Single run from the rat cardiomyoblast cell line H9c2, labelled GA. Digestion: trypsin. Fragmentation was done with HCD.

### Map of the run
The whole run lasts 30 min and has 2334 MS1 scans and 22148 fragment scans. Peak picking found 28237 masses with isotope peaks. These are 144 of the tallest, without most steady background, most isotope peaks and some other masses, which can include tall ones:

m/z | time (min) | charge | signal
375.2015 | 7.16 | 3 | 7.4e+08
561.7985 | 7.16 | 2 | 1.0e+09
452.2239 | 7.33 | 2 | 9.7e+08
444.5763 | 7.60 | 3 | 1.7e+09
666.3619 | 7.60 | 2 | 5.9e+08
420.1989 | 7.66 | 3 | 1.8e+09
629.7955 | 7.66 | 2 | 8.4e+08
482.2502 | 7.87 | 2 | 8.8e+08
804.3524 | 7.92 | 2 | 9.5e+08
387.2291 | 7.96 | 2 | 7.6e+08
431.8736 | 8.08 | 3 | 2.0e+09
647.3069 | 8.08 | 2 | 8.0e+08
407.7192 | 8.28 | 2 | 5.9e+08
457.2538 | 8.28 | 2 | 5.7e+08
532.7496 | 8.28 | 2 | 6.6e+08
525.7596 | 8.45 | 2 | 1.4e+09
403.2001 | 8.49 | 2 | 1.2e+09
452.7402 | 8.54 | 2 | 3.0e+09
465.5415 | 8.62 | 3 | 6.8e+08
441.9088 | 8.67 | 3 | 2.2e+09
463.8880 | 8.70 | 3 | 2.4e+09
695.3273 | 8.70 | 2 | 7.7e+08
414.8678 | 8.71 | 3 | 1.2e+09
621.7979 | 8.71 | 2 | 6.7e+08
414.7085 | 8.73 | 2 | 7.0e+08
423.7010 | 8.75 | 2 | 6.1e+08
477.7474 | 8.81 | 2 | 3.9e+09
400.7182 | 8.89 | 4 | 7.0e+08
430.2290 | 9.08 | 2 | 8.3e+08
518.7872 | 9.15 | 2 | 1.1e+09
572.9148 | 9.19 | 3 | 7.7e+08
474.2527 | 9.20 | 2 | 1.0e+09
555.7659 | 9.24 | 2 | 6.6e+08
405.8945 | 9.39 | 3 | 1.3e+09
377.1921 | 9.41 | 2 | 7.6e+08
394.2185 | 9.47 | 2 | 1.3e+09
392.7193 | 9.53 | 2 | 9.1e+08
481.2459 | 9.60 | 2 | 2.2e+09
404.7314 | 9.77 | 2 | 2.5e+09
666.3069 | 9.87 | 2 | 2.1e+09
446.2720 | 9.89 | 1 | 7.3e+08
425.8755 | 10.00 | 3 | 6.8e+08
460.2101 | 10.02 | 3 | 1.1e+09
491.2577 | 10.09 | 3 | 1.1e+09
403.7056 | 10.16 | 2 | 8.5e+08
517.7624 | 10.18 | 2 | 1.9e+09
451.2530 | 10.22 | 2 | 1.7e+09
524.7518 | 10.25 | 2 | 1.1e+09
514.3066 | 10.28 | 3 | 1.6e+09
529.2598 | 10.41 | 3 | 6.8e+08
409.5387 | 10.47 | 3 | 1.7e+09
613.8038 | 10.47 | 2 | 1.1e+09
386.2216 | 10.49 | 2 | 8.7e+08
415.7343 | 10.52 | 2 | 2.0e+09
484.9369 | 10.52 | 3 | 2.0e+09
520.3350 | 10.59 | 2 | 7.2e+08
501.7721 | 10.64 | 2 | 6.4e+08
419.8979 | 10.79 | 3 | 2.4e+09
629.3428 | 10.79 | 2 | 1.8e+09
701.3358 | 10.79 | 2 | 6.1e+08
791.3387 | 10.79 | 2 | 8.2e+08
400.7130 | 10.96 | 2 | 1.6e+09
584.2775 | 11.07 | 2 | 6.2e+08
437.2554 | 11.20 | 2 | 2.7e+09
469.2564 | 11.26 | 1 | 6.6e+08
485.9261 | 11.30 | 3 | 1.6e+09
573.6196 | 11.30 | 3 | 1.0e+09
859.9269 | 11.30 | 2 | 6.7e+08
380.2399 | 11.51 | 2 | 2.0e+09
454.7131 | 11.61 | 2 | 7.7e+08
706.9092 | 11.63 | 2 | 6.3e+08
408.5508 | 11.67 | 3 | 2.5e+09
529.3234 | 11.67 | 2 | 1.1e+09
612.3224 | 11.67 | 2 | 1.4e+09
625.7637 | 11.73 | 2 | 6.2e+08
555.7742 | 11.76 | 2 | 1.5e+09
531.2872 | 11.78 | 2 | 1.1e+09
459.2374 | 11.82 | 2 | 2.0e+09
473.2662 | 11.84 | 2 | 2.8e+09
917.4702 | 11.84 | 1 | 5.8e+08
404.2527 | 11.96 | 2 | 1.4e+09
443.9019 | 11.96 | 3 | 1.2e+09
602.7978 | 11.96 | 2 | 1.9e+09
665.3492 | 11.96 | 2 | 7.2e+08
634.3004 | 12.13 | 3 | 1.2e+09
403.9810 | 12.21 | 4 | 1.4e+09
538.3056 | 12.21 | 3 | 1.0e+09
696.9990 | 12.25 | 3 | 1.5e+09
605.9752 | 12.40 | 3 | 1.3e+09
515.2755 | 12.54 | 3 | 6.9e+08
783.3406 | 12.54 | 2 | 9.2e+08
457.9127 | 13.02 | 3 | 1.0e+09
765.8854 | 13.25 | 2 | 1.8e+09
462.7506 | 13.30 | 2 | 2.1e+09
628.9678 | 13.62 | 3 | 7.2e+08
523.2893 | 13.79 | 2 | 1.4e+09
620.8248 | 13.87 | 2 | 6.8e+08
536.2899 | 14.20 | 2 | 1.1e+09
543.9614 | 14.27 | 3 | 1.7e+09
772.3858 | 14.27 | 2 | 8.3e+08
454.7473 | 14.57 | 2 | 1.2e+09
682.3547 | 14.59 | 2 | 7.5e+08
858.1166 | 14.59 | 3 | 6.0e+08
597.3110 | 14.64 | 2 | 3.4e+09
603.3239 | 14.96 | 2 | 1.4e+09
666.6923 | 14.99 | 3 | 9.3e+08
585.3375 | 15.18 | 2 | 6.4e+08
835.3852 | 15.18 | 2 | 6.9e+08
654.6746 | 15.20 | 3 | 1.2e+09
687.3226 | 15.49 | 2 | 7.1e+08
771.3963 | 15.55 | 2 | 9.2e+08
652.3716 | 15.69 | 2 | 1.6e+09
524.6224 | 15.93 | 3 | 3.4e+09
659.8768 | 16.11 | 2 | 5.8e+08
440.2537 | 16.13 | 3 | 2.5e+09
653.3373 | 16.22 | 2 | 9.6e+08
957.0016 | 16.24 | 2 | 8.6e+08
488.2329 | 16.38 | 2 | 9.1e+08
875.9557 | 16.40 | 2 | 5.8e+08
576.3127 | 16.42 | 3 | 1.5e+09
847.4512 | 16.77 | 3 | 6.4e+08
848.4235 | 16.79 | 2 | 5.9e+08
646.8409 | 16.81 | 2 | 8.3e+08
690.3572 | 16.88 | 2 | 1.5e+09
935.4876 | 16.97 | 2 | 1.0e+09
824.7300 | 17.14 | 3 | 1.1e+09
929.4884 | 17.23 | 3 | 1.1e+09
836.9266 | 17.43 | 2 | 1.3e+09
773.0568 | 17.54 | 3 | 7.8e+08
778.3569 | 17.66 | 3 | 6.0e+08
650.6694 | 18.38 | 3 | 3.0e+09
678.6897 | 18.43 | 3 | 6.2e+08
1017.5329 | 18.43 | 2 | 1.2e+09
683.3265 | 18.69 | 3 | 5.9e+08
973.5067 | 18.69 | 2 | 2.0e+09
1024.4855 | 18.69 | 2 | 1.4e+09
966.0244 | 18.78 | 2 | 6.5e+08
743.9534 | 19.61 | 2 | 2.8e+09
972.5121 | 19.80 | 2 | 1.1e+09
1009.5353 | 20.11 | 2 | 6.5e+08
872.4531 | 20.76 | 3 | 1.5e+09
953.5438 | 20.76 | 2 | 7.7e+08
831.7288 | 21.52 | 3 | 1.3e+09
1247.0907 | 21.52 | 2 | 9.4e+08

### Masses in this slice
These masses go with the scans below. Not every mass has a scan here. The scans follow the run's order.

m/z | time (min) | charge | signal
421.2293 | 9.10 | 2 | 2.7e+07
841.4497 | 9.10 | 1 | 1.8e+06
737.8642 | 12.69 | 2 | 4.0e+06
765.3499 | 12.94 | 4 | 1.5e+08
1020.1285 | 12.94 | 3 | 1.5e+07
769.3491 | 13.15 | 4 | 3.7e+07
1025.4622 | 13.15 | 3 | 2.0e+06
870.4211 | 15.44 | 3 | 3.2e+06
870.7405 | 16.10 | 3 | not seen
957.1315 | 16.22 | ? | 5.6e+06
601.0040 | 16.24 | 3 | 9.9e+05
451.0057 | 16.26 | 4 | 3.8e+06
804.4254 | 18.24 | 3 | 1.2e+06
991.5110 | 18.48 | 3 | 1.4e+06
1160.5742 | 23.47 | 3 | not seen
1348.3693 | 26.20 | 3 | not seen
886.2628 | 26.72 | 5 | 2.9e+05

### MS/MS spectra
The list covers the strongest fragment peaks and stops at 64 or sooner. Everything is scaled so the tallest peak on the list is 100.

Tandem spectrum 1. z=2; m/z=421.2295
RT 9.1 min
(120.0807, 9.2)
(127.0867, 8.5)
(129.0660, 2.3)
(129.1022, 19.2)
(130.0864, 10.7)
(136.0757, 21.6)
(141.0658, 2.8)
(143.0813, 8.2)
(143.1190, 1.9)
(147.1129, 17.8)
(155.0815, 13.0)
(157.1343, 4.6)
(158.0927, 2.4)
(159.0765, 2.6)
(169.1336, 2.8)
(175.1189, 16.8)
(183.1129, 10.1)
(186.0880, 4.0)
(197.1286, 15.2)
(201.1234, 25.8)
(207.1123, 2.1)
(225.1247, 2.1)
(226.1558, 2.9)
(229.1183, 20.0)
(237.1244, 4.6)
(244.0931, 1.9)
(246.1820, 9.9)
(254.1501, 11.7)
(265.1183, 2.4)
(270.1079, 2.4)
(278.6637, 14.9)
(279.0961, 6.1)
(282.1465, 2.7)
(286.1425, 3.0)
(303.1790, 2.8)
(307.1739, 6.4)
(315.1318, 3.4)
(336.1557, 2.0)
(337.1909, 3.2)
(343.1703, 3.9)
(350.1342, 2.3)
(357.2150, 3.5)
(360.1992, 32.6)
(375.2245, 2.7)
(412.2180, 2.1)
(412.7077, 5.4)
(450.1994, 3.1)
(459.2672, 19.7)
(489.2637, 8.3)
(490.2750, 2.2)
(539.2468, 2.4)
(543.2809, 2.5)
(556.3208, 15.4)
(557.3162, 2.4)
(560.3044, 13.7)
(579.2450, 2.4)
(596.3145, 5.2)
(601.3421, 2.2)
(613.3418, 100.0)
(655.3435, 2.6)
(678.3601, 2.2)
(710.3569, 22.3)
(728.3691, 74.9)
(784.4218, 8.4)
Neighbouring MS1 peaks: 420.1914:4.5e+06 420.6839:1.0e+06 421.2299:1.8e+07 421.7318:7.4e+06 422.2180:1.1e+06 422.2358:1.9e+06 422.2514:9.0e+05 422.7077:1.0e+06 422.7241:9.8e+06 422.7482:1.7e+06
Fragment matches:
| m/z | ion |
|---|---|
| 175.1189 | y1 +R |
| 303.1790 | y2 +Q |
| 360.1992 | y3 +G |
| 459.2672 | y4 +V |
| 556.3208 | y5 +P |
| 278.6637 | y5++ |
| 613.3418 | y6 +G |
| 307.1739 | y6++ |
| 728.3691 | y7 +D |
| 229.1183 | b2 +ID |
| 286.1425 | b3 +G |
| 158.0927 | y1-NH3 |
| 343.1703 | y3-NH3 |
| 596.3145 | y6-NH3 |
| 710.3569 | y7-H2O |
| 201.1234 | a2 |
| 127.0867 | int GP-CO |
| 155.0815 | int GP |
| 169.1336 | int PV-CO |
| 186.0880 | int GQ |
| 197.1286 | int PV |
| 254.1501 | int GPV |
| 270.1079 | int DGP |
Candidate sequences:
1. IDGPVGQR, probability 99%

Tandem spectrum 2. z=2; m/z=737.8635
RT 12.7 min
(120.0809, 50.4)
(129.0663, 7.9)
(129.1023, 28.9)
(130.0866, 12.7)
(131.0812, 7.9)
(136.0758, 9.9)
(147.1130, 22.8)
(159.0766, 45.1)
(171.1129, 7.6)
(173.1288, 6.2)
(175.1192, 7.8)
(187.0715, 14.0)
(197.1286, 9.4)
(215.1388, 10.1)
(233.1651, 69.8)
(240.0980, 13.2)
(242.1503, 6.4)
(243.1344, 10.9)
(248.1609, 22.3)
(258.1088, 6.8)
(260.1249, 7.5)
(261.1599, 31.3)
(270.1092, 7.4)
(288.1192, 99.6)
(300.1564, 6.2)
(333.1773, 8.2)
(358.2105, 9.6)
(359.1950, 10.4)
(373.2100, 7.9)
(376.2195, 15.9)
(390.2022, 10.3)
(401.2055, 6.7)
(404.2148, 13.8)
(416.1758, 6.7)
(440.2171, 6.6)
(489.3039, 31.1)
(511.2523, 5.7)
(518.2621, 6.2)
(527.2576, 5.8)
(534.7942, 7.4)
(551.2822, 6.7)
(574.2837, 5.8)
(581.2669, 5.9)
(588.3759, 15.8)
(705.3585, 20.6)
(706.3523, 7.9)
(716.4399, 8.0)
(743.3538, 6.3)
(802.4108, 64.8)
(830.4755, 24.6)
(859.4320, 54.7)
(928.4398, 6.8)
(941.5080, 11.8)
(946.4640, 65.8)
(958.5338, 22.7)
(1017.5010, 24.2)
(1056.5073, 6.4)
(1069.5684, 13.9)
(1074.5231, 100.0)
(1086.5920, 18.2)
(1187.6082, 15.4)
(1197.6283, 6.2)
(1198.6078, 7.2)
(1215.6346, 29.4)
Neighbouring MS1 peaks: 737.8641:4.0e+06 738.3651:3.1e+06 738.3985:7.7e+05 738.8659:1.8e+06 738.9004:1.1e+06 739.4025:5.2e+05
Fragment matches:
| m/z | ion |
|---|---|
| 147.1130 | y1 +K |
| 333.1773 | y3 +GE |
| 404.2148 | y4 +A |
| 551.2822 | y5 +F |
| 705.3585 | y7 +PG |
| 802.4108 | y8 +P |
| 859.4320 | y9 +G |
| 946.4640 | y10 +S |
| 1017.5010 | y11 +A |
| 1074.5231 | y12 +G |
| 1187.6082 | y13 +I |
| 159.0766 | b2 +TG |
| 288.1192 | b3 +E |
| 401.2055 | b4 +I |
| 129.1023 | y1-H2O |
| 130.0866 | y1-NH3 |
| 1056.5073 | y12-H2O |
| 270.1092 | b3-H2O |
| 440.2171 | b5-H2O |
| 511.2523 | b6-H2O |
| 131.0812 | a2 |
| 260.1249 | a3 |
| 373.2100 | a4 |
| 129.0663 | int GA |
| 171.1129 | int IG |
| 187.0715 | int GE |
| 215.1388 | int EI-CO |
| 240.0980 | int AGE-H2O |
| 242.1503 | int IGA |
| 243.1344 | int EI |
| 258.1088 | int AGE |
| 300.1564 | int GEI |
| 120.0809 | Imm-F |
Candidate sequences:
1. TGEIGASGPPGFAGEK, probability 99%
Probable second peptide in the scan: FLEQQNQVLQTK [z=2] - y2 248.1609, b2 261.1599, y3 376.2195, b3 390.2022, y4 489.3039, b4 518.2621, y5 588.3759, y7 830.4755, y8 958.5338, y9 1086.5920, y10 1215.6346

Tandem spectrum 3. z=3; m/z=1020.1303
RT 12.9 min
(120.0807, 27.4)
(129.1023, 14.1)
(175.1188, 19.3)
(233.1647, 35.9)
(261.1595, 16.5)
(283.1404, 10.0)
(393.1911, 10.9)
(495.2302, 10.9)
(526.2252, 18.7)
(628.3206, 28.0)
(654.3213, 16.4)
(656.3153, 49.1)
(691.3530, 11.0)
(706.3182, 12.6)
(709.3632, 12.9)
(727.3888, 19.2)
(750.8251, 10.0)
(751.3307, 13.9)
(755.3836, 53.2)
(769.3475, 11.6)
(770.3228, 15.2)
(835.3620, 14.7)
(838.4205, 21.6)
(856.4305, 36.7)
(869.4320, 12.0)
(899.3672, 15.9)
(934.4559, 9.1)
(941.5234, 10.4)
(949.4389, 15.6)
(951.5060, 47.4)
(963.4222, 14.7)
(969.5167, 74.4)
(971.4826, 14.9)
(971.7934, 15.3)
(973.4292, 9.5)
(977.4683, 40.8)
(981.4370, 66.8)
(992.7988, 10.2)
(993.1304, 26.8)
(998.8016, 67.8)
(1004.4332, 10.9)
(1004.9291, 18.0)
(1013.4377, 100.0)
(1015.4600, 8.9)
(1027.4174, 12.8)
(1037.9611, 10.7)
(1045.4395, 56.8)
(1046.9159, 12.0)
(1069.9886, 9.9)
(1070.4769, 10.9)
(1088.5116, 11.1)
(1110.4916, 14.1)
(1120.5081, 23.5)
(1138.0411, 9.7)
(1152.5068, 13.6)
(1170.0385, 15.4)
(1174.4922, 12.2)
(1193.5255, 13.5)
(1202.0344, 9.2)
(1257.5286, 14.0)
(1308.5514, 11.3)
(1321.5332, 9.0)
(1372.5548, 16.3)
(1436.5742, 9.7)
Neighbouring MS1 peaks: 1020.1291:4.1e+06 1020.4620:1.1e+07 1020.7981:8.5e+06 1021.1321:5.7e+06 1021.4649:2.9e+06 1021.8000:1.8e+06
Fragment matches:
| m/z | ion |
|---|---|
| 175.1188 | y1 +R |
| 1436.5742 | y11 |
| 1045.4395 | y17++ |
| 1152.5068 | y19++ +TI |
| 1202.0344 | y20++ +V |
| 261.1595 | b2 +FL |
| 656.3153 | b6 |
| 755.3836 | b7 +V |
| 856.4305 | b8 +T |
| 969.5167 | b9 +I |
| 869.4320 | b16++ |
| 1193.5255 | y20-NH3++ |
| 838.4205 | b8-H2O |
| 951.5060 | b9-H2O |
| 233.1647 | a2 |
| 628.3206 | a6 |
| 727.3888 | a7 |
| 941.5234 | a9 |
| 998.8016 | parent-CH4SO+++ |
| 283.1404 | int PGQ |
| 526.2252 | int PGQQD |
| 654.3213 | int PGQQDK |
| 120.0807 | Imm-F |
Candidate sequences:
1. FLSNGHVTIPGQQDKDM(ox)FQETM(ox)EAFR, probability 90%

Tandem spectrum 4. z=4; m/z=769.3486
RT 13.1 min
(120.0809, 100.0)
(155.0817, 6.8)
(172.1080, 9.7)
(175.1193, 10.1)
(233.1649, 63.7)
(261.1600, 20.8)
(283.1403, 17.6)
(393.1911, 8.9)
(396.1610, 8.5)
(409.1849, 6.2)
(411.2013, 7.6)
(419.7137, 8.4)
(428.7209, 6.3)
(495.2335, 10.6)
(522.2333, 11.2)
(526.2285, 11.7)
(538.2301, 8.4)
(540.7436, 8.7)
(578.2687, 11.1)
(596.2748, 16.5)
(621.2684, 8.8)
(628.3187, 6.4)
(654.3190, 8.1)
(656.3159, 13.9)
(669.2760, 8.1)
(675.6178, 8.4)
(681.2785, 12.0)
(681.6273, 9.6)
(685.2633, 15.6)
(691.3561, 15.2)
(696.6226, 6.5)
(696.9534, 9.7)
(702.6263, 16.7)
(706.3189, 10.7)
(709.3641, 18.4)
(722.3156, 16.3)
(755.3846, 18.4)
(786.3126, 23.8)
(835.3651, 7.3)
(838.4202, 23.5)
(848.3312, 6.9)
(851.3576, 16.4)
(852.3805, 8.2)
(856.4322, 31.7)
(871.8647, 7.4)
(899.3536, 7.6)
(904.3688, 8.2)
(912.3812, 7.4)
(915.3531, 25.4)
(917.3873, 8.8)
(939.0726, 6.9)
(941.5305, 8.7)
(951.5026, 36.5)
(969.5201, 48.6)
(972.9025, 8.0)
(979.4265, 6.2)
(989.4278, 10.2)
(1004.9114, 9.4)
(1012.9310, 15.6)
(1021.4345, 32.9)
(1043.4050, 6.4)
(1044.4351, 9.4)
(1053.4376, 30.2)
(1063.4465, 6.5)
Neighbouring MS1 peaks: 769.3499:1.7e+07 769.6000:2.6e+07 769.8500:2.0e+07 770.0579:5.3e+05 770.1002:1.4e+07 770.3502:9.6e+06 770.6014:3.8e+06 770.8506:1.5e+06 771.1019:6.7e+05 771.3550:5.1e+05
Fragment matches:
| m/z | ion |
|---|---|
| 175.1193 | y1 +R |
| 522.2333 | y8++ |
| 669.2760 | y10++ +M(ox)F |
| 912.3812 | y14++ |
| 1004.9114 | y16++ +GQ |
| 1053.4376 | y17++ +P |
| 702.6263 | y17+++ |
| 261.1600 | b2 +FL |
| 656.3159 | b6 |
| 755.3846 | b7 +V |
| 856.4322 | b8 +T |
| 428.7209 | b8++ |
| 969.5201 | b9 +I |
| 1044.4351 | y17-H2O++ |
| 838.4202 | b8-H2O |
| 419.7137 | b8-H2O++ |
| 951.5026 | b9-H2O |
| 233.1649 | a2 |
| 628.3187 | a6 |
| 155.0817 | int PG |
| 283.1403 | int PGQ |
| 396.1610 | int SNGH |
| 411.2013 | int PGQQ |
| 526.2285 | int PGQQD |
| 538.2301 | int KDM(ox)F |
| 654.3190 | int PGQQDK |
| 120.0809 | Imm-F |
Candidate sequences:
1. FLSNGHVTIPGQQDKDM(ox)FQETM(diox)EAFR, probability 35%

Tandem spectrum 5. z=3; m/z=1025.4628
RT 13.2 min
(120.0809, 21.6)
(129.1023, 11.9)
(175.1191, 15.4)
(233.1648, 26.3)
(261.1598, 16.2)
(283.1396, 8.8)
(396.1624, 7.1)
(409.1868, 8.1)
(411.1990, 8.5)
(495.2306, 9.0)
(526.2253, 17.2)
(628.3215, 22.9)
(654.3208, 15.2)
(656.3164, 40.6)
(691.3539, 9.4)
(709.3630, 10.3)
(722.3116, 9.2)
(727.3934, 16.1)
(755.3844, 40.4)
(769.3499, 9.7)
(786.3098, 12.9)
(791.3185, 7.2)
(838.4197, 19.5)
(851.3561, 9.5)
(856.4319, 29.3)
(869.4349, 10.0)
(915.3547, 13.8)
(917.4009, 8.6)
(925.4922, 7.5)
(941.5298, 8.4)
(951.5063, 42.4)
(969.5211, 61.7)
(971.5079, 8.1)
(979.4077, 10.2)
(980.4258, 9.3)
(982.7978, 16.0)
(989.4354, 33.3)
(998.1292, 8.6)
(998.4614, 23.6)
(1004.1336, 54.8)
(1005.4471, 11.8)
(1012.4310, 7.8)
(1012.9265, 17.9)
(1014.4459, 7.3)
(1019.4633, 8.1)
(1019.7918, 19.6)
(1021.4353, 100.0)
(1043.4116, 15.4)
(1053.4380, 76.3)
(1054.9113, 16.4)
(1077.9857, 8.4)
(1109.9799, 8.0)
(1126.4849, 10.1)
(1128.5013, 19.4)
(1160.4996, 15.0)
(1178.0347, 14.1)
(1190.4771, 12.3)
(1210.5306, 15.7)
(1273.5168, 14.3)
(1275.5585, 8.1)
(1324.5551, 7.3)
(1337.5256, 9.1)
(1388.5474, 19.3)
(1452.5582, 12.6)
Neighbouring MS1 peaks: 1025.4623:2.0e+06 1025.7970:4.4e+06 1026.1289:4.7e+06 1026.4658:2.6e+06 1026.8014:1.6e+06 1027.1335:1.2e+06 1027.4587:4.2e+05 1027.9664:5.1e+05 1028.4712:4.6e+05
Fragment matches:
| m/z | ion |
|---|---|
| 175.1191 | y1 +R |
| 1337.5256 | y10 |
| 1452.5582 | y11 +D |
| 1053.4380 | y17++ |
| 1109.9799 | y18++ +I |
| 1160.4996 | y19++ +T |
| 261.1598 | b2 +FL |
| 656.3164 | b6 |
| 755.3844 | b7 +V |
| 856.4319 | b8 +T |
| 969.5211 | b9 +I |
| 869.4349 | b16++ |
| 1077.9857 | y18-CH4SO++ |
| 838.4197 | b8-H2O |
| 951.5063 | b9-H2O |
| 233.1648 | a2 |
| 628.3215 | a6 |
| 727.3934 | a7 |
| 1004.1336 | parent-CH4SO+++ |
| 1019.4633 | parent-H2O+++ |
| 1019.7918 | parent-NH3+++ |
| 283.1396 | int PGQ |
| 396.1624 | int SNGH |
| 411.1990 | int PGQQ |
| 526.2253 | int PGQQD |
| 654.3208 | int PGQQDK |
| 120.0809 | Imm-F |
Candidate sequences:
1. FLSNGHVTIPGQQDKDM(diox)FQETM(ox)EAFR, probability 35%

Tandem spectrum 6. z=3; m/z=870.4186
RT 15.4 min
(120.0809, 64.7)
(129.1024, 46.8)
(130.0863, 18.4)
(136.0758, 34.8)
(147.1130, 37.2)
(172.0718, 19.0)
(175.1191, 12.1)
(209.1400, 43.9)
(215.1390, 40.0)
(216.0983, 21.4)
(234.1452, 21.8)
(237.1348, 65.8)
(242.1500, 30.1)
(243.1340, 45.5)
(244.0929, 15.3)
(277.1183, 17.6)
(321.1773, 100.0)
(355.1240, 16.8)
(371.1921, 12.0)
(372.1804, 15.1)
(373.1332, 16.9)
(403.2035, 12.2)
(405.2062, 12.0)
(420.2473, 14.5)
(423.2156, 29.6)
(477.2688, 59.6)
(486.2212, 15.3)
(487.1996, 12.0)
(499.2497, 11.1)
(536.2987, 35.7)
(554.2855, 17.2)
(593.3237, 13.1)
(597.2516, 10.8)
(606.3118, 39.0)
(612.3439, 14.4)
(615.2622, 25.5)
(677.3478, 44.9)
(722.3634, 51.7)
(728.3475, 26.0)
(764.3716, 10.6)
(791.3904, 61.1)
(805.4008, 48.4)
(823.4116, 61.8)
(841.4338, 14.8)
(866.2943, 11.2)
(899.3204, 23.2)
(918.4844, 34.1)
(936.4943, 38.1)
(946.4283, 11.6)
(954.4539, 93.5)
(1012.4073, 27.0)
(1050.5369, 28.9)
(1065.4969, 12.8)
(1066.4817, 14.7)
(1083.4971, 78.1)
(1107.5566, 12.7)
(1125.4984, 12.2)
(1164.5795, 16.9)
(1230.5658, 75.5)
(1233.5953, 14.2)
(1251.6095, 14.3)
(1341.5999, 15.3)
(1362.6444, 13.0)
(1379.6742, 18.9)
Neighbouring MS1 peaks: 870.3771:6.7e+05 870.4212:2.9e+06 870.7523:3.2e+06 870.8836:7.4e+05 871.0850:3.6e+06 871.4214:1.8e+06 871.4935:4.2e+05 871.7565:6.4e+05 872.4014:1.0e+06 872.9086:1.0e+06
Fragment matches:
| m/z | ion |
|---|---|
| 147.1130 | y1 +K |
| 234.1452 | y2 +S |
| 321.1773 | y3 +S |
| 420.2473 | y4 +V |
| 477.2688 | y5 +G |
| 606.3118 | y6 +E |
| 677.3478 | y7 +A |
| 791.3904 | y8 +N |
| 954.4539 | y9 +Y |
| 1083.4971 | y10 +E |
| 1230.5658 | y11 +F |
| 237.1348 | b2 +HV |
| 423.2156 | b3 +W |
| 536.2987 | b4 +L |
| 593.3237 | b5 +G |
| 722.3634 | b6 +E |
| 823.4116 | b7 +T |
| 936.4943 | b8 +I |
| 1050.5369 | b9 +N |
| 1107.5566 | b10 +G |
| 554.2855 | b10++ |
| 1164.5795 | b11 +G |
| 1251.6095 | b12 +S |
| 1379.6742 | b13 +Q |
| 129.1024 | y1-H2O |
| 130.0863 | y1-NH3 |
| 1341.5999 | y12-NH3 |
| 405.2062 | b3-H2O |
| 805.4008 | b7-H2O |
| 403.2035 | b7-H2O++ |
| 918.4844 | b8-H2O |
| 1233.5953 | b12-H2O |
| 1362.6444 | b13-NH3 |
| 209.1400 | a2 |
| 172.0718 | int NG |
| 215.1390 | int TI |
| 216.0983 | int SQ |
| 277.1183 | int FE |
| 120.0809 | Imm-F |
| 136.0758 | Imm-Y |
Candidate sequences:
1. HVWLGETINGGSQFEYNAEGVSSK, probability 99%

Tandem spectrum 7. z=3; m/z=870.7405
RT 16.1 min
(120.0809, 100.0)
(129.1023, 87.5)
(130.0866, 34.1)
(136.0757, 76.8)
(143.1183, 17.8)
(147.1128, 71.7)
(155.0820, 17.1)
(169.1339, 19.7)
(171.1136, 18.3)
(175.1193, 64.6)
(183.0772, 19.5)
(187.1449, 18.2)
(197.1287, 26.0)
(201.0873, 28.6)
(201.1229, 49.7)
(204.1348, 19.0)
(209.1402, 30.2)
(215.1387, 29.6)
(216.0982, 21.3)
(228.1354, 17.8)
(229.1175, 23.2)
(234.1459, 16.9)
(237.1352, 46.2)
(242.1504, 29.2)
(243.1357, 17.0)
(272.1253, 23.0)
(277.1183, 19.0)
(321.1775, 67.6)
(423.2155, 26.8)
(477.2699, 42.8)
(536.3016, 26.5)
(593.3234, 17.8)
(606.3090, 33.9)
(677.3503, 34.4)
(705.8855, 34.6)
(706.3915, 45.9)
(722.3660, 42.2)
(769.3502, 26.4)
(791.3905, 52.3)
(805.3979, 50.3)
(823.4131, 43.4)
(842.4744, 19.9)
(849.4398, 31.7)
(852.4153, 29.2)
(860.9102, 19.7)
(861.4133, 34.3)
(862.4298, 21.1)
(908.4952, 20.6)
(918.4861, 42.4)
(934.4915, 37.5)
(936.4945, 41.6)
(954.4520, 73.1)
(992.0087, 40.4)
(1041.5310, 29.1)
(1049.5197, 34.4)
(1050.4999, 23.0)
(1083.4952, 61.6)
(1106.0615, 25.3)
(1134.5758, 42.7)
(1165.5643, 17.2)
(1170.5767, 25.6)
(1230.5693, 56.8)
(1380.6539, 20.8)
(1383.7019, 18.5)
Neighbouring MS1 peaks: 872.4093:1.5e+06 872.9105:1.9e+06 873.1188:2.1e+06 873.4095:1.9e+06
Compared with scan 6, the neutral mass is about 0.97 Da heavier. Shared peaks include that scan's y3, y5, y6, y7, y8, y9, y10 and y11. Shifted by that mass: that scan's b11 to 1165.5643, b13 to 1380.6539.
Fragment matches:
| m/z | ion |
|---|---|
| 147.1128 | y1 +K |
| 234.1459 | y2 +S |
| 321.1775 | y3 +S |
| 477.2699 | y5 +GV |
| 606.3090 | y6 +E |
| 677.3503 | y7 +A |
| 791.3905 | y8 +N |
| 954.4520 | y9 +Y |
| 1083.4952 | y10 +E |
| 1230.5693 | y11 +F |
| 237.1352 | b2 +HV |
| 423.2155 | b3 +W |
| 536.3016 | b4 +L |
| 593.3234 | b5 +G |
| 722.3660 | b6 +E |
| 823.4131 | b7 +T |
| 936.4945 | b8 +I |
| 1165.5643 | b11 +N(deam)GG |
| 1380.6539 | b13 +SQ |
| 129.1023 | y1-H2O |
| 130.0866 | y1-NH3 |
| 805.3979 | b7-H2O |
| 918.4861 | b8-H2O |
| 209.1402 | a2 |
| 908.4952 | a8 |
| 143.1183 | int LG-CO |
| 171.1136 | int LG |
| 183.0772 | int AE-H2O |
| 187.1449 | int TI-CO |
| 197.1287 | int TI-H2O |
| 201.0873 | int AE |
| 201.1229 | int IN(deam)-CO |
| 215.1387 | int TI |
| 216.0982 | int SQ |
| 229.1175 | int IN(deam) |
| 277.1183 | int FE |
| 120.0809 | Imm-F |
| 136.0757 | Imm-Y |
Candidate sequences:
1. HVWLGETIN(deam)GGSQFEYNAEGVSSK, probability 90%

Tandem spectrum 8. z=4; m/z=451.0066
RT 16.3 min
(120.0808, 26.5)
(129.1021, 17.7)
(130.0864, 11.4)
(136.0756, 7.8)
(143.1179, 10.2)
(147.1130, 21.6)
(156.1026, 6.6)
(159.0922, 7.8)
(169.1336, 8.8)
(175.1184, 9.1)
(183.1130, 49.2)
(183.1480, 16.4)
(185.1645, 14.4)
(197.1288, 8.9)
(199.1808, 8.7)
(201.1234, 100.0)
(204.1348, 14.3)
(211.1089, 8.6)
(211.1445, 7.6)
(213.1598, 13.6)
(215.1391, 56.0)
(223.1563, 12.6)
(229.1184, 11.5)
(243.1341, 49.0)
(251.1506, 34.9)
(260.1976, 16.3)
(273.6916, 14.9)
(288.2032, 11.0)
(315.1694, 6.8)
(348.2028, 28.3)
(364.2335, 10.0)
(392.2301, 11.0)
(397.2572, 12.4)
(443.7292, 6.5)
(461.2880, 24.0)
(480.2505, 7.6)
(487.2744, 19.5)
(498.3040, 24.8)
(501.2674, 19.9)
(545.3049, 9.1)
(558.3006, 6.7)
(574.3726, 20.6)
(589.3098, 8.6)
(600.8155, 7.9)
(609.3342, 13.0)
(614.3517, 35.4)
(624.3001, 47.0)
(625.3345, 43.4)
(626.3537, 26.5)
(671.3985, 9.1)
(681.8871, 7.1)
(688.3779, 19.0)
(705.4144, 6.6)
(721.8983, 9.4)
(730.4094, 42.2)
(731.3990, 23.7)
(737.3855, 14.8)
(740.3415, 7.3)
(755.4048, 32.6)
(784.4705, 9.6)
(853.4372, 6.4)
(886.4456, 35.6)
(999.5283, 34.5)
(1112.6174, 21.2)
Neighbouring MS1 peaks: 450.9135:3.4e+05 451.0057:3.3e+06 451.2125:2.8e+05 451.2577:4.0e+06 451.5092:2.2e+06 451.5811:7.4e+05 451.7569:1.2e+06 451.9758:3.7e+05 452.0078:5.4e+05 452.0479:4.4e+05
Fragment matches:
| m/z | ion |
|---|---|
| 147.1130 | y1 +K |
| 260.1976 | y2 +L |
| 397.2572 | y3 +H |
| 498.3040 | y4 +T |
| 755.4048 | y6 +EQ |
| 886.4456 | y7 +M |
| 443.7292 | y7++ |
| 999.5283 | y8 +L |
| 1112.6174 | y9 +L |
| 625.3345 | y10++ +H |
| 681.8871 | y11++ +L |
| 730.4094 | y12++ +P |
| 487.2744 | y12+++ |
| 243.1341 | b2 +IE |
| 129.1021 | y1-H2O |
| 130.0864 | y1-NH3 |
| 609.3342 | y5-NH3 |
| 721.8983 | y12-NH3++ |
| 784.4705 | b7-H2O |
| 215.1391 | a2 |
| 169.1336 | int VP-CO |
| 183.1480 | int PL-CO |
| 197.1288 | int VP |
| 201.1234 | int EV-CO |
| 211.1089 | int EV-H2O |
| 211.1445 | int PL |
| 223.1563 | int LH-CO |
| 229.1184 | int EV |
| 251.1506 | int LH |
| 348.2028 | int PLH |
| 364.2335 | int LHL |
| 461.2880 | int PLHL |
| 574.3726 | int PLHLL |
| 705.4144 | int PLHLLM |
Candidate sequences:
1. IEVPLHLLMEQTHLK, probability 99%

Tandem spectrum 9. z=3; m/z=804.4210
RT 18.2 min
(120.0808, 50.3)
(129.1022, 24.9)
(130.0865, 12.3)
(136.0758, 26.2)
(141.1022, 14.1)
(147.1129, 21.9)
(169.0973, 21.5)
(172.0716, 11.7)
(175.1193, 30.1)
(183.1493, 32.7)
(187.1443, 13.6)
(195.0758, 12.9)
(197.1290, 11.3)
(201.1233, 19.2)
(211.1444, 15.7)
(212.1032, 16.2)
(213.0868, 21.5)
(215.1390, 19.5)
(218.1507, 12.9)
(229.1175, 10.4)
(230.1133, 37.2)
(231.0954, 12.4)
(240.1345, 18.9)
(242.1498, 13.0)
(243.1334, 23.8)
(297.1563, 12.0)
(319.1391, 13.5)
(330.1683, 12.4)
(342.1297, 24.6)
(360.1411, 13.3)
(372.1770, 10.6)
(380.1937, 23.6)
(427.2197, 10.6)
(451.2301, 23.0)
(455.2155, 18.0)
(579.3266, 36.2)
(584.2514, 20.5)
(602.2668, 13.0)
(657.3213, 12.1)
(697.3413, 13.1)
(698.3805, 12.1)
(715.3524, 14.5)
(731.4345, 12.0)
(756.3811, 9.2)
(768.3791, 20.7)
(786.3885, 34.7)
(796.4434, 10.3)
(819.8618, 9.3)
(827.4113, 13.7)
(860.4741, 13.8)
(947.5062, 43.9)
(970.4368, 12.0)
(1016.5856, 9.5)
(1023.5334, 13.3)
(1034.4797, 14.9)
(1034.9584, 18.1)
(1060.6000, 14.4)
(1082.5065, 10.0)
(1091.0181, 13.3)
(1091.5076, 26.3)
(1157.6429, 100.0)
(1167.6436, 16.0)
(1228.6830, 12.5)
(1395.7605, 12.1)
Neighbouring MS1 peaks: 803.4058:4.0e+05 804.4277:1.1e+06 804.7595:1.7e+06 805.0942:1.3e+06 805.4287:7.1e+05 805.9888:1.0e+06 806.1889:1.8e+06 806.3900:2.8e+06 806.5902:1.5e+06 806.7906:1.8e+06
Fragment matches:
| m/z | ion |
|---|---|
| 147.1129 | y1 +K |
| 218.1507 | y2 +A |
| 731.4345 | y7 |
| 860.4741 | y8 +E |
| 947.5062 | y9 +S |
| 1060.6000 | y10 +L |
| 1157.6429 | y11 +P |
| 579.3266 | y11++ |
| 1228.6830 | y12 +A |
| 231.0954 | b2 +ET |
| 360.1411 | b3 +E |
| 602.2668 | b5 +LE |
| 715.3524 | b6 +L |
| 786.3885 | b7 +A |
| 129.1022 | y1-H2O |
| 130.0865 | y1-NH3 |
| 201.1233 | y2-NH3 |
| 213.0868 | b2-H2O |
| 342.1297 | b3-H2O |
| 455.2155 | b4-H2O |
| 584.2514 | b5-H2O |
| 697.3413 | b6-H2O |
| 768.3791 | b7-H2O |
| 141.1022 | int AP-CO |
| 169.0973 | int AP |
| 183.1493 | int PL-CO |
| 211.1444 | int PL |
| 212.1032 | int AGT-H2O |
| 215.1390 | int EL-CO |
| 229.1175 | int EV |
| 230.1133 | int AGT |
| 240.1345 | int APA |
| 243.1334 | int EL |
| 297.1563 | int PAAG |
| 330.1683 | int LSE |
| 372.1770 | int ELE |
| 427.2197 | int PLSE |
Candidate sequences:
1. ETELELAPAAGTAPLSETEVALAK, probability 99%

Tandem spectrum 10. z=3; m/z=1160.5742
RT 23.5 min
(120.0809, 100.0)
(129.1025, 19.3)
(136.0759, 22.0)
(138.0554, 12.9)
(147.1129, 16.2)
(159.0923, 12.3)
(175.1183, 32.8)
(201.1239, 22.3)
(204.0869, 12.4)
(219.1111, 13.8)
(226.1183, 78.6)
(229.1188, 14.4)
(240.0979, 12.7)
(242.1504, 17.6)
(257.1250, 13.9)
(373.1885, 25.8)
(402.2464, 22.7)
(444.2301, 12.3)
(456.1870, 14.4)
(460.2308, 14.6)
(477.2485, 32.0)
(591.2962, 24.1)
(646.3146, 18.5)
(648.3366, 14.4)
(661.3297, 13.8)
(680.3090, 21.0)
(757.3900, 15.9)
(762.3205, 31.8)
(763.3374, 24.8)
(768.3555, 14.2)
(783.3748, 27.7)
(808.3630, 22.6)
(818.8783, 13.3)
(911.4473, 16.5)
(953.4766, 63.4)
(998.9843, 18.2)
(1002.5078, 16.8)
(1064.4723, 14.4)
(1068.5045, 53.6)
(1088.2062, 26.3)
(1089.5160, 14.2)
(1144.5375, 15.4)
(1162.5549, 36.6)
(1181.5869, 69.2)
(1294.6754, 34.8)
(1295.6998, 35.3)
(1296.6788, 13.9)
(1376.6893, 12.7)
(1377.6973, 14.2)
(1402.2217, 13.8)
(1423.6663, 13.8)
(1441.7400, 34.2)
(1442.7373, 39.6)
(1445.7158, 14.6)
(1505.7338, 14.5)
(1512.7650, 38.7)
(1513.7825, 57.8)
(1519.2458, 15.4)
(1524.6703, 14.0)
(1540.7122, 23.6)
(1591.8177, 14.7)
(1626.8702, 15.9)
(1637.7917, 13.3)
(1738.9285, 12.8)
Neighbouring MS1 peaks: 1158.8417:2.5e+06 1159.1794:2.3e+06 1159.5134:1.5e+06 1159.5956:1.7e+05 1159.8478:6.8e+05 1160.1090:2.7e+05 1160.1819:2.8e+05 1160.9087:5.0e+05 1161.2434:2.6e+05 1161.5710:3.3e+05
Fragment matches:
| m/z | ion |
|---|---|
| 175.1183 | y1 +R |
| 402.2464 | y3 +LN |
| 646.3146 | y5 +ED |
| 783.3748 | y6 +H |
| 953.4766 | y8 +GL |
| 477.2485 | y8++ |
| 1068.5045 | y9 +D |
| 1181.5869 | y10 +L |
| 1294.6754 | y11 +I |
| 1441.7400 | y12 +F |
| 1512.7650 | y13 +A |
| 1738.9285 | y15 +LL |
| 219.1111 | b2 +FA |
| 444.2301 | b4 +PQ |
| 591.2962 | b5 +F |
| 373.1885 | int PQF |
| 120.0809 | Imm-F |
| 136.0759 | Imm-Y |
| 1442.7373 | y12 13C |
Candidate sequences:
1. FAPQFSGYQQQDSQELLAFILDGLHEDLNR, probability 45%
2. FAPQFSGYQQQDSQELLAFLLDGLHEDLNR, probability 45%

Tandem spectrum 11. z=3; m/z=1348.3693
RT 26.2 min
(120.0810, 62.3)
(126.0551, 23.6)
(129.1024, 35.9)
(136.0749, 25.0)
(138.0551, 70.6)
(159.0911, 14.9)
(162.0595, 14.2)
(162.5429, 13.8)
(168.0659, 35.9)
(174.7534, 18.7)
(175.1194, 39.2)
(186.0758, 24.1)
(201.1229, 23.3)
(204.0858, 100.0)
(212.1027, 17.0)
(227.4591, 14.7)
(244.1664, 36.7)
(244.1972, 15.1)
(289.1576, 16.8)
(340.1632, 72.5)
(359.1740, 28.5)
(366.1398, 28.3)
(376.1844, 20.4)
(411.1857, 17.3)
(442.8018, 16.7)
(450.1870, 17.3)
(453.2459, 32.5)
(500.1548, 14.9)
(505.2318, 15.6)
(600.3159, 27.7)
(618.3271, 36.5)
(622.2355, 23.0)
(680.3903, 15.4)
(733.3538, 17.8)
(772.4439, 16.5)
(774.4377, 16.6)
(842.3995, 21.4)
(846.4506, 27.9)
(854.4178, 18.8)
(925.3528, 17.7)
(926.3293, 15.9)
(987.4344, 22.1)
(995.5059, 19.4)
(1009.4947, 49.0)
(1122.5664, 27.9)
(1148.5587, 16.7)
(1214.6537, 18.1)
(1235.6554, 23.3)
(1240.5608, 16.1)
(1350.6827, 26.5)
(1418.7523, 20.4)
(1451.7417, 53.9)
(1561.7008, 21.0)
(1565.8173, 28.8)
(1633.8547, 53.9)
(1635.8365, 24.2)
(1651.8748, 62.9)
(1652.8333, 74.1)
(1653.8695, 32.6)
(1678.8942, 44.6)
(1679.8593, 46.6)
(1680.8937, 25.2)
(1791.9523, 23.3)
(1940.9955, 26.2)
Fragment matches:
| m/z | ion |
|---|---|
| 175.1194 | y1 +R |
| 289.1576 | y2 +N |
| 505.2318 | y4 +SE |
| 618.3271 | y5 +L |
| 733.3538 | y6 +D |
| 1009.4947 | y8 +YL |
| 1122.5664 | y9 +L |
| 1235.6554 | y10 +L |
| 1350.6827 | y11 +D |
| 1451.7417 | y12 +T |
| 1678.8942 | y14 +NL |
| 1791.9523 | y15 +I |
| 1679.8593 | y29++ |
| 359.1740 | b3 +NML |
| 1652.8333 | b15 |
| 600.3159 | y5-H2O |
| 1635.8365 | b15-NH3 |
| 340.1632 | int PNQ |
| 453.2459 | int IPNQ |
| 120.0810 | Imm-F |
| 136.0749 | Imm-Y |
Candidate sequences:
1. NMLVLNLSHN(deam)SIDSIPNQLFINLTDLLYLDLSENR, probability 60%
2. NMLVLNLSHNSIDSIPN(deam)QLFINLTDLLYLDLSENR, probability 10%
3. NMLVLN(deam)LSHNSIDSIPNQLFINLTDLLYLDLSENR, probability 5%
4. NMLVLNLSHNSIDSIPNQLFINLTDLLYLDLSENR with an M+1 precursor, probability 5%

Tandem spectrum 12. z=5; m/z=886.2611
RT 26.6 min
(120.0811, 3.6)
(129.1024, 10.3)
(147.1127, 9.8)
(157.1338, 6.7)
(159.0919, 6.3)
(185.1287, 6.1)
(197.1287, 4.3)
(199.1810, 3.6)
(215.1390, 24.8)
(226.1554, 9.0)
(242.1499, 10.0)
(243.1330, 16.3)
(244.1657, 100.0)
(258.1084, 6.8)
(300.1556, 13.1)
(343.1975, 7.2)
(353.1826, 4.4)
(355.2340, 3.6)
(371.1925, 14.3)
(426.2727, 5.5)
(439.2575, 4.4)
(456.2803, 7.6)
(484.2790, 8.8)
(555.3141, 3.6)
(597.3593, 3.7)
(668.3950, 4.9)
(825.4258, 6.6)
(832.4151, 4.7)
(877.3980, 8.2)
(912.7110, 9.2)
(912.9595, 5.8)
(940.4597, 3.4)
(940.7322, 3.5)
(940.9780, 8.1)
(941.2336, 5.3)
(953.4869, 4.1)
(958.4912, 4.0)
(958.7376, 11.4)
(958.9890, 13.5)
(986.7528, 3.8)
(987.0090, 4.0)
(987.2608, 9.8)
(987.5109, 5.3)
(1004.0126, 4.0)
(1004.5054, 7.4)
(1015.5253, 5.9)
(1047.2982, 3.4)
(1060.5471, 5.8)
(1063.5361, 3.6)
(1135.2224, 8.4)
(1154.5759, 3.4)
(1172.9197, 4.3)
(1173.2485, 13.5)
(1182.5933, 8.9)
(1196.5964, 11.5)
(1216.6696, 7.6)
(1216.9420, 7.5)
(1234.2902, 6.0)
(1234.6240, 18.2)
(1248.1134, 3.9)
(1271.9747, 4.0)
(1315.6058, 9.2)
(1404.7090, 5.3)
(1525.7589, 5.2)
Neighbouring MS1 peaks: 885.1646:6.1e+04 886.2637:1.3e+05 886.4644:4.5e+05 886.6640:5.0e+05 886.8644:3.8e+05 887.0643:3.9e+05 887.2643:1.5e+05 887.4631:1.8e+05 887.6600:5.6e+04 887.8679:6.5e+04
Fragment matches:
| m/z | ion |
|---|---|
| 147.1127 | y1 +K |
| 244.1657 | y2 +P |
| 953.4869 | y17++ |
| 1004.0126 | y18++ +T |
| 1060.5471 | y19++ +L |
| 243.1330 | b2 +LE |
| 300.1556 | b3 +G |
| 371.1925 | b4 +A |
| 484.2790 | b5 +L |
| 597.3593 | b6 +L |
| 668.3950 | b7 +A |
| 129.1024 | y1-H2O |
| 226.1554 | y2-H2O |
| 825.4258 | y15-H2O++ |
| 353.1826 | b4-H2O |
| 215.1390 | a2 |
| 343.1975 | a4 |
| 456.2803 | a5 |
| 157.1338 | int AL-CO |
| 185.1287 | int AL |
| 242.1499 | int GAL |
| 258.1084 | int EGA |
| 355.2340 | int GALL |
| 120.0811 | Imm-F |
| 159.0919 | Imm-W |
| 1004.5054 | y18++ 13C |
Candidate sequences:
1. LEGALLALGQFQHALEELMGWLTHTEELLDAQRPISGDPK, probability 90%

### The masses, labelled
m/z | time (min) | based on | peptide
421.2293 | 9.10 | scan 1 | IDGPVGQR
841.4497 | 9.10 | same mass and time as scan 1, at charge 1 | IDGPVGQR
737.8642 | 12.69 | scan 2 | TGEIGASGPPGFAGEK
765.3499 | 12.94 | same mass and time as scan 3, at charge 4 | FLSNGHVTIPGQQDKDM(ox)FQETM(ox)EAFR
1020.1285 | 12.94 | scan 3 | FLSNGHVTIPGQQDKDM(ox)FQETM(ox)EAFR
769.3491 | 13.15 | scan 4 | FLSNGHVTIPGQQDKDM(ox)FQETM(diox)EAFR (only a guess)
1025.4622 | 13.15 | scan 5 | FLSNGHVTIPGQQDKDM(diox)FQETM(ox)EAFR (only a guess)
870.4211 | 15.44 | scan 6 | HVWLGETINGGSQFEYNAEGVSSK
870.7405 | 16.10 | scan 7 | HVWLGETIN(deam)GGSQFEYNAEGVSSK
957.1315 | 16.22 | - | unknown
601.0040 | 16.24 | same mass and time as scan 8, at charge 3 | IEVPLHLLMEQTHLK
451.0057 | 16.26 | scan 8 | IEVPLHLLMEQTHLK
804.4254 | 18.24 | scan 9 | ETELELAPAAGTAPLSETEVALAK
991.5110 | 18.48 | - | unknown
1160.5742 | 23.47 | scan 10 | FAPQFSGYQQQDSQELLAFILDGLHEDLNR (I or L uncertain)
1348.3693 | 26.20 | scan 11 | NMLVLNLSHN(deam)SIDSIPNQLFINLTDLLYLDLSENR (uncertain)
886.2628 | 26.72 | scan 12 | LEGALLALGQFQHALEELMGWLTHTEELLDAQRPISGDPK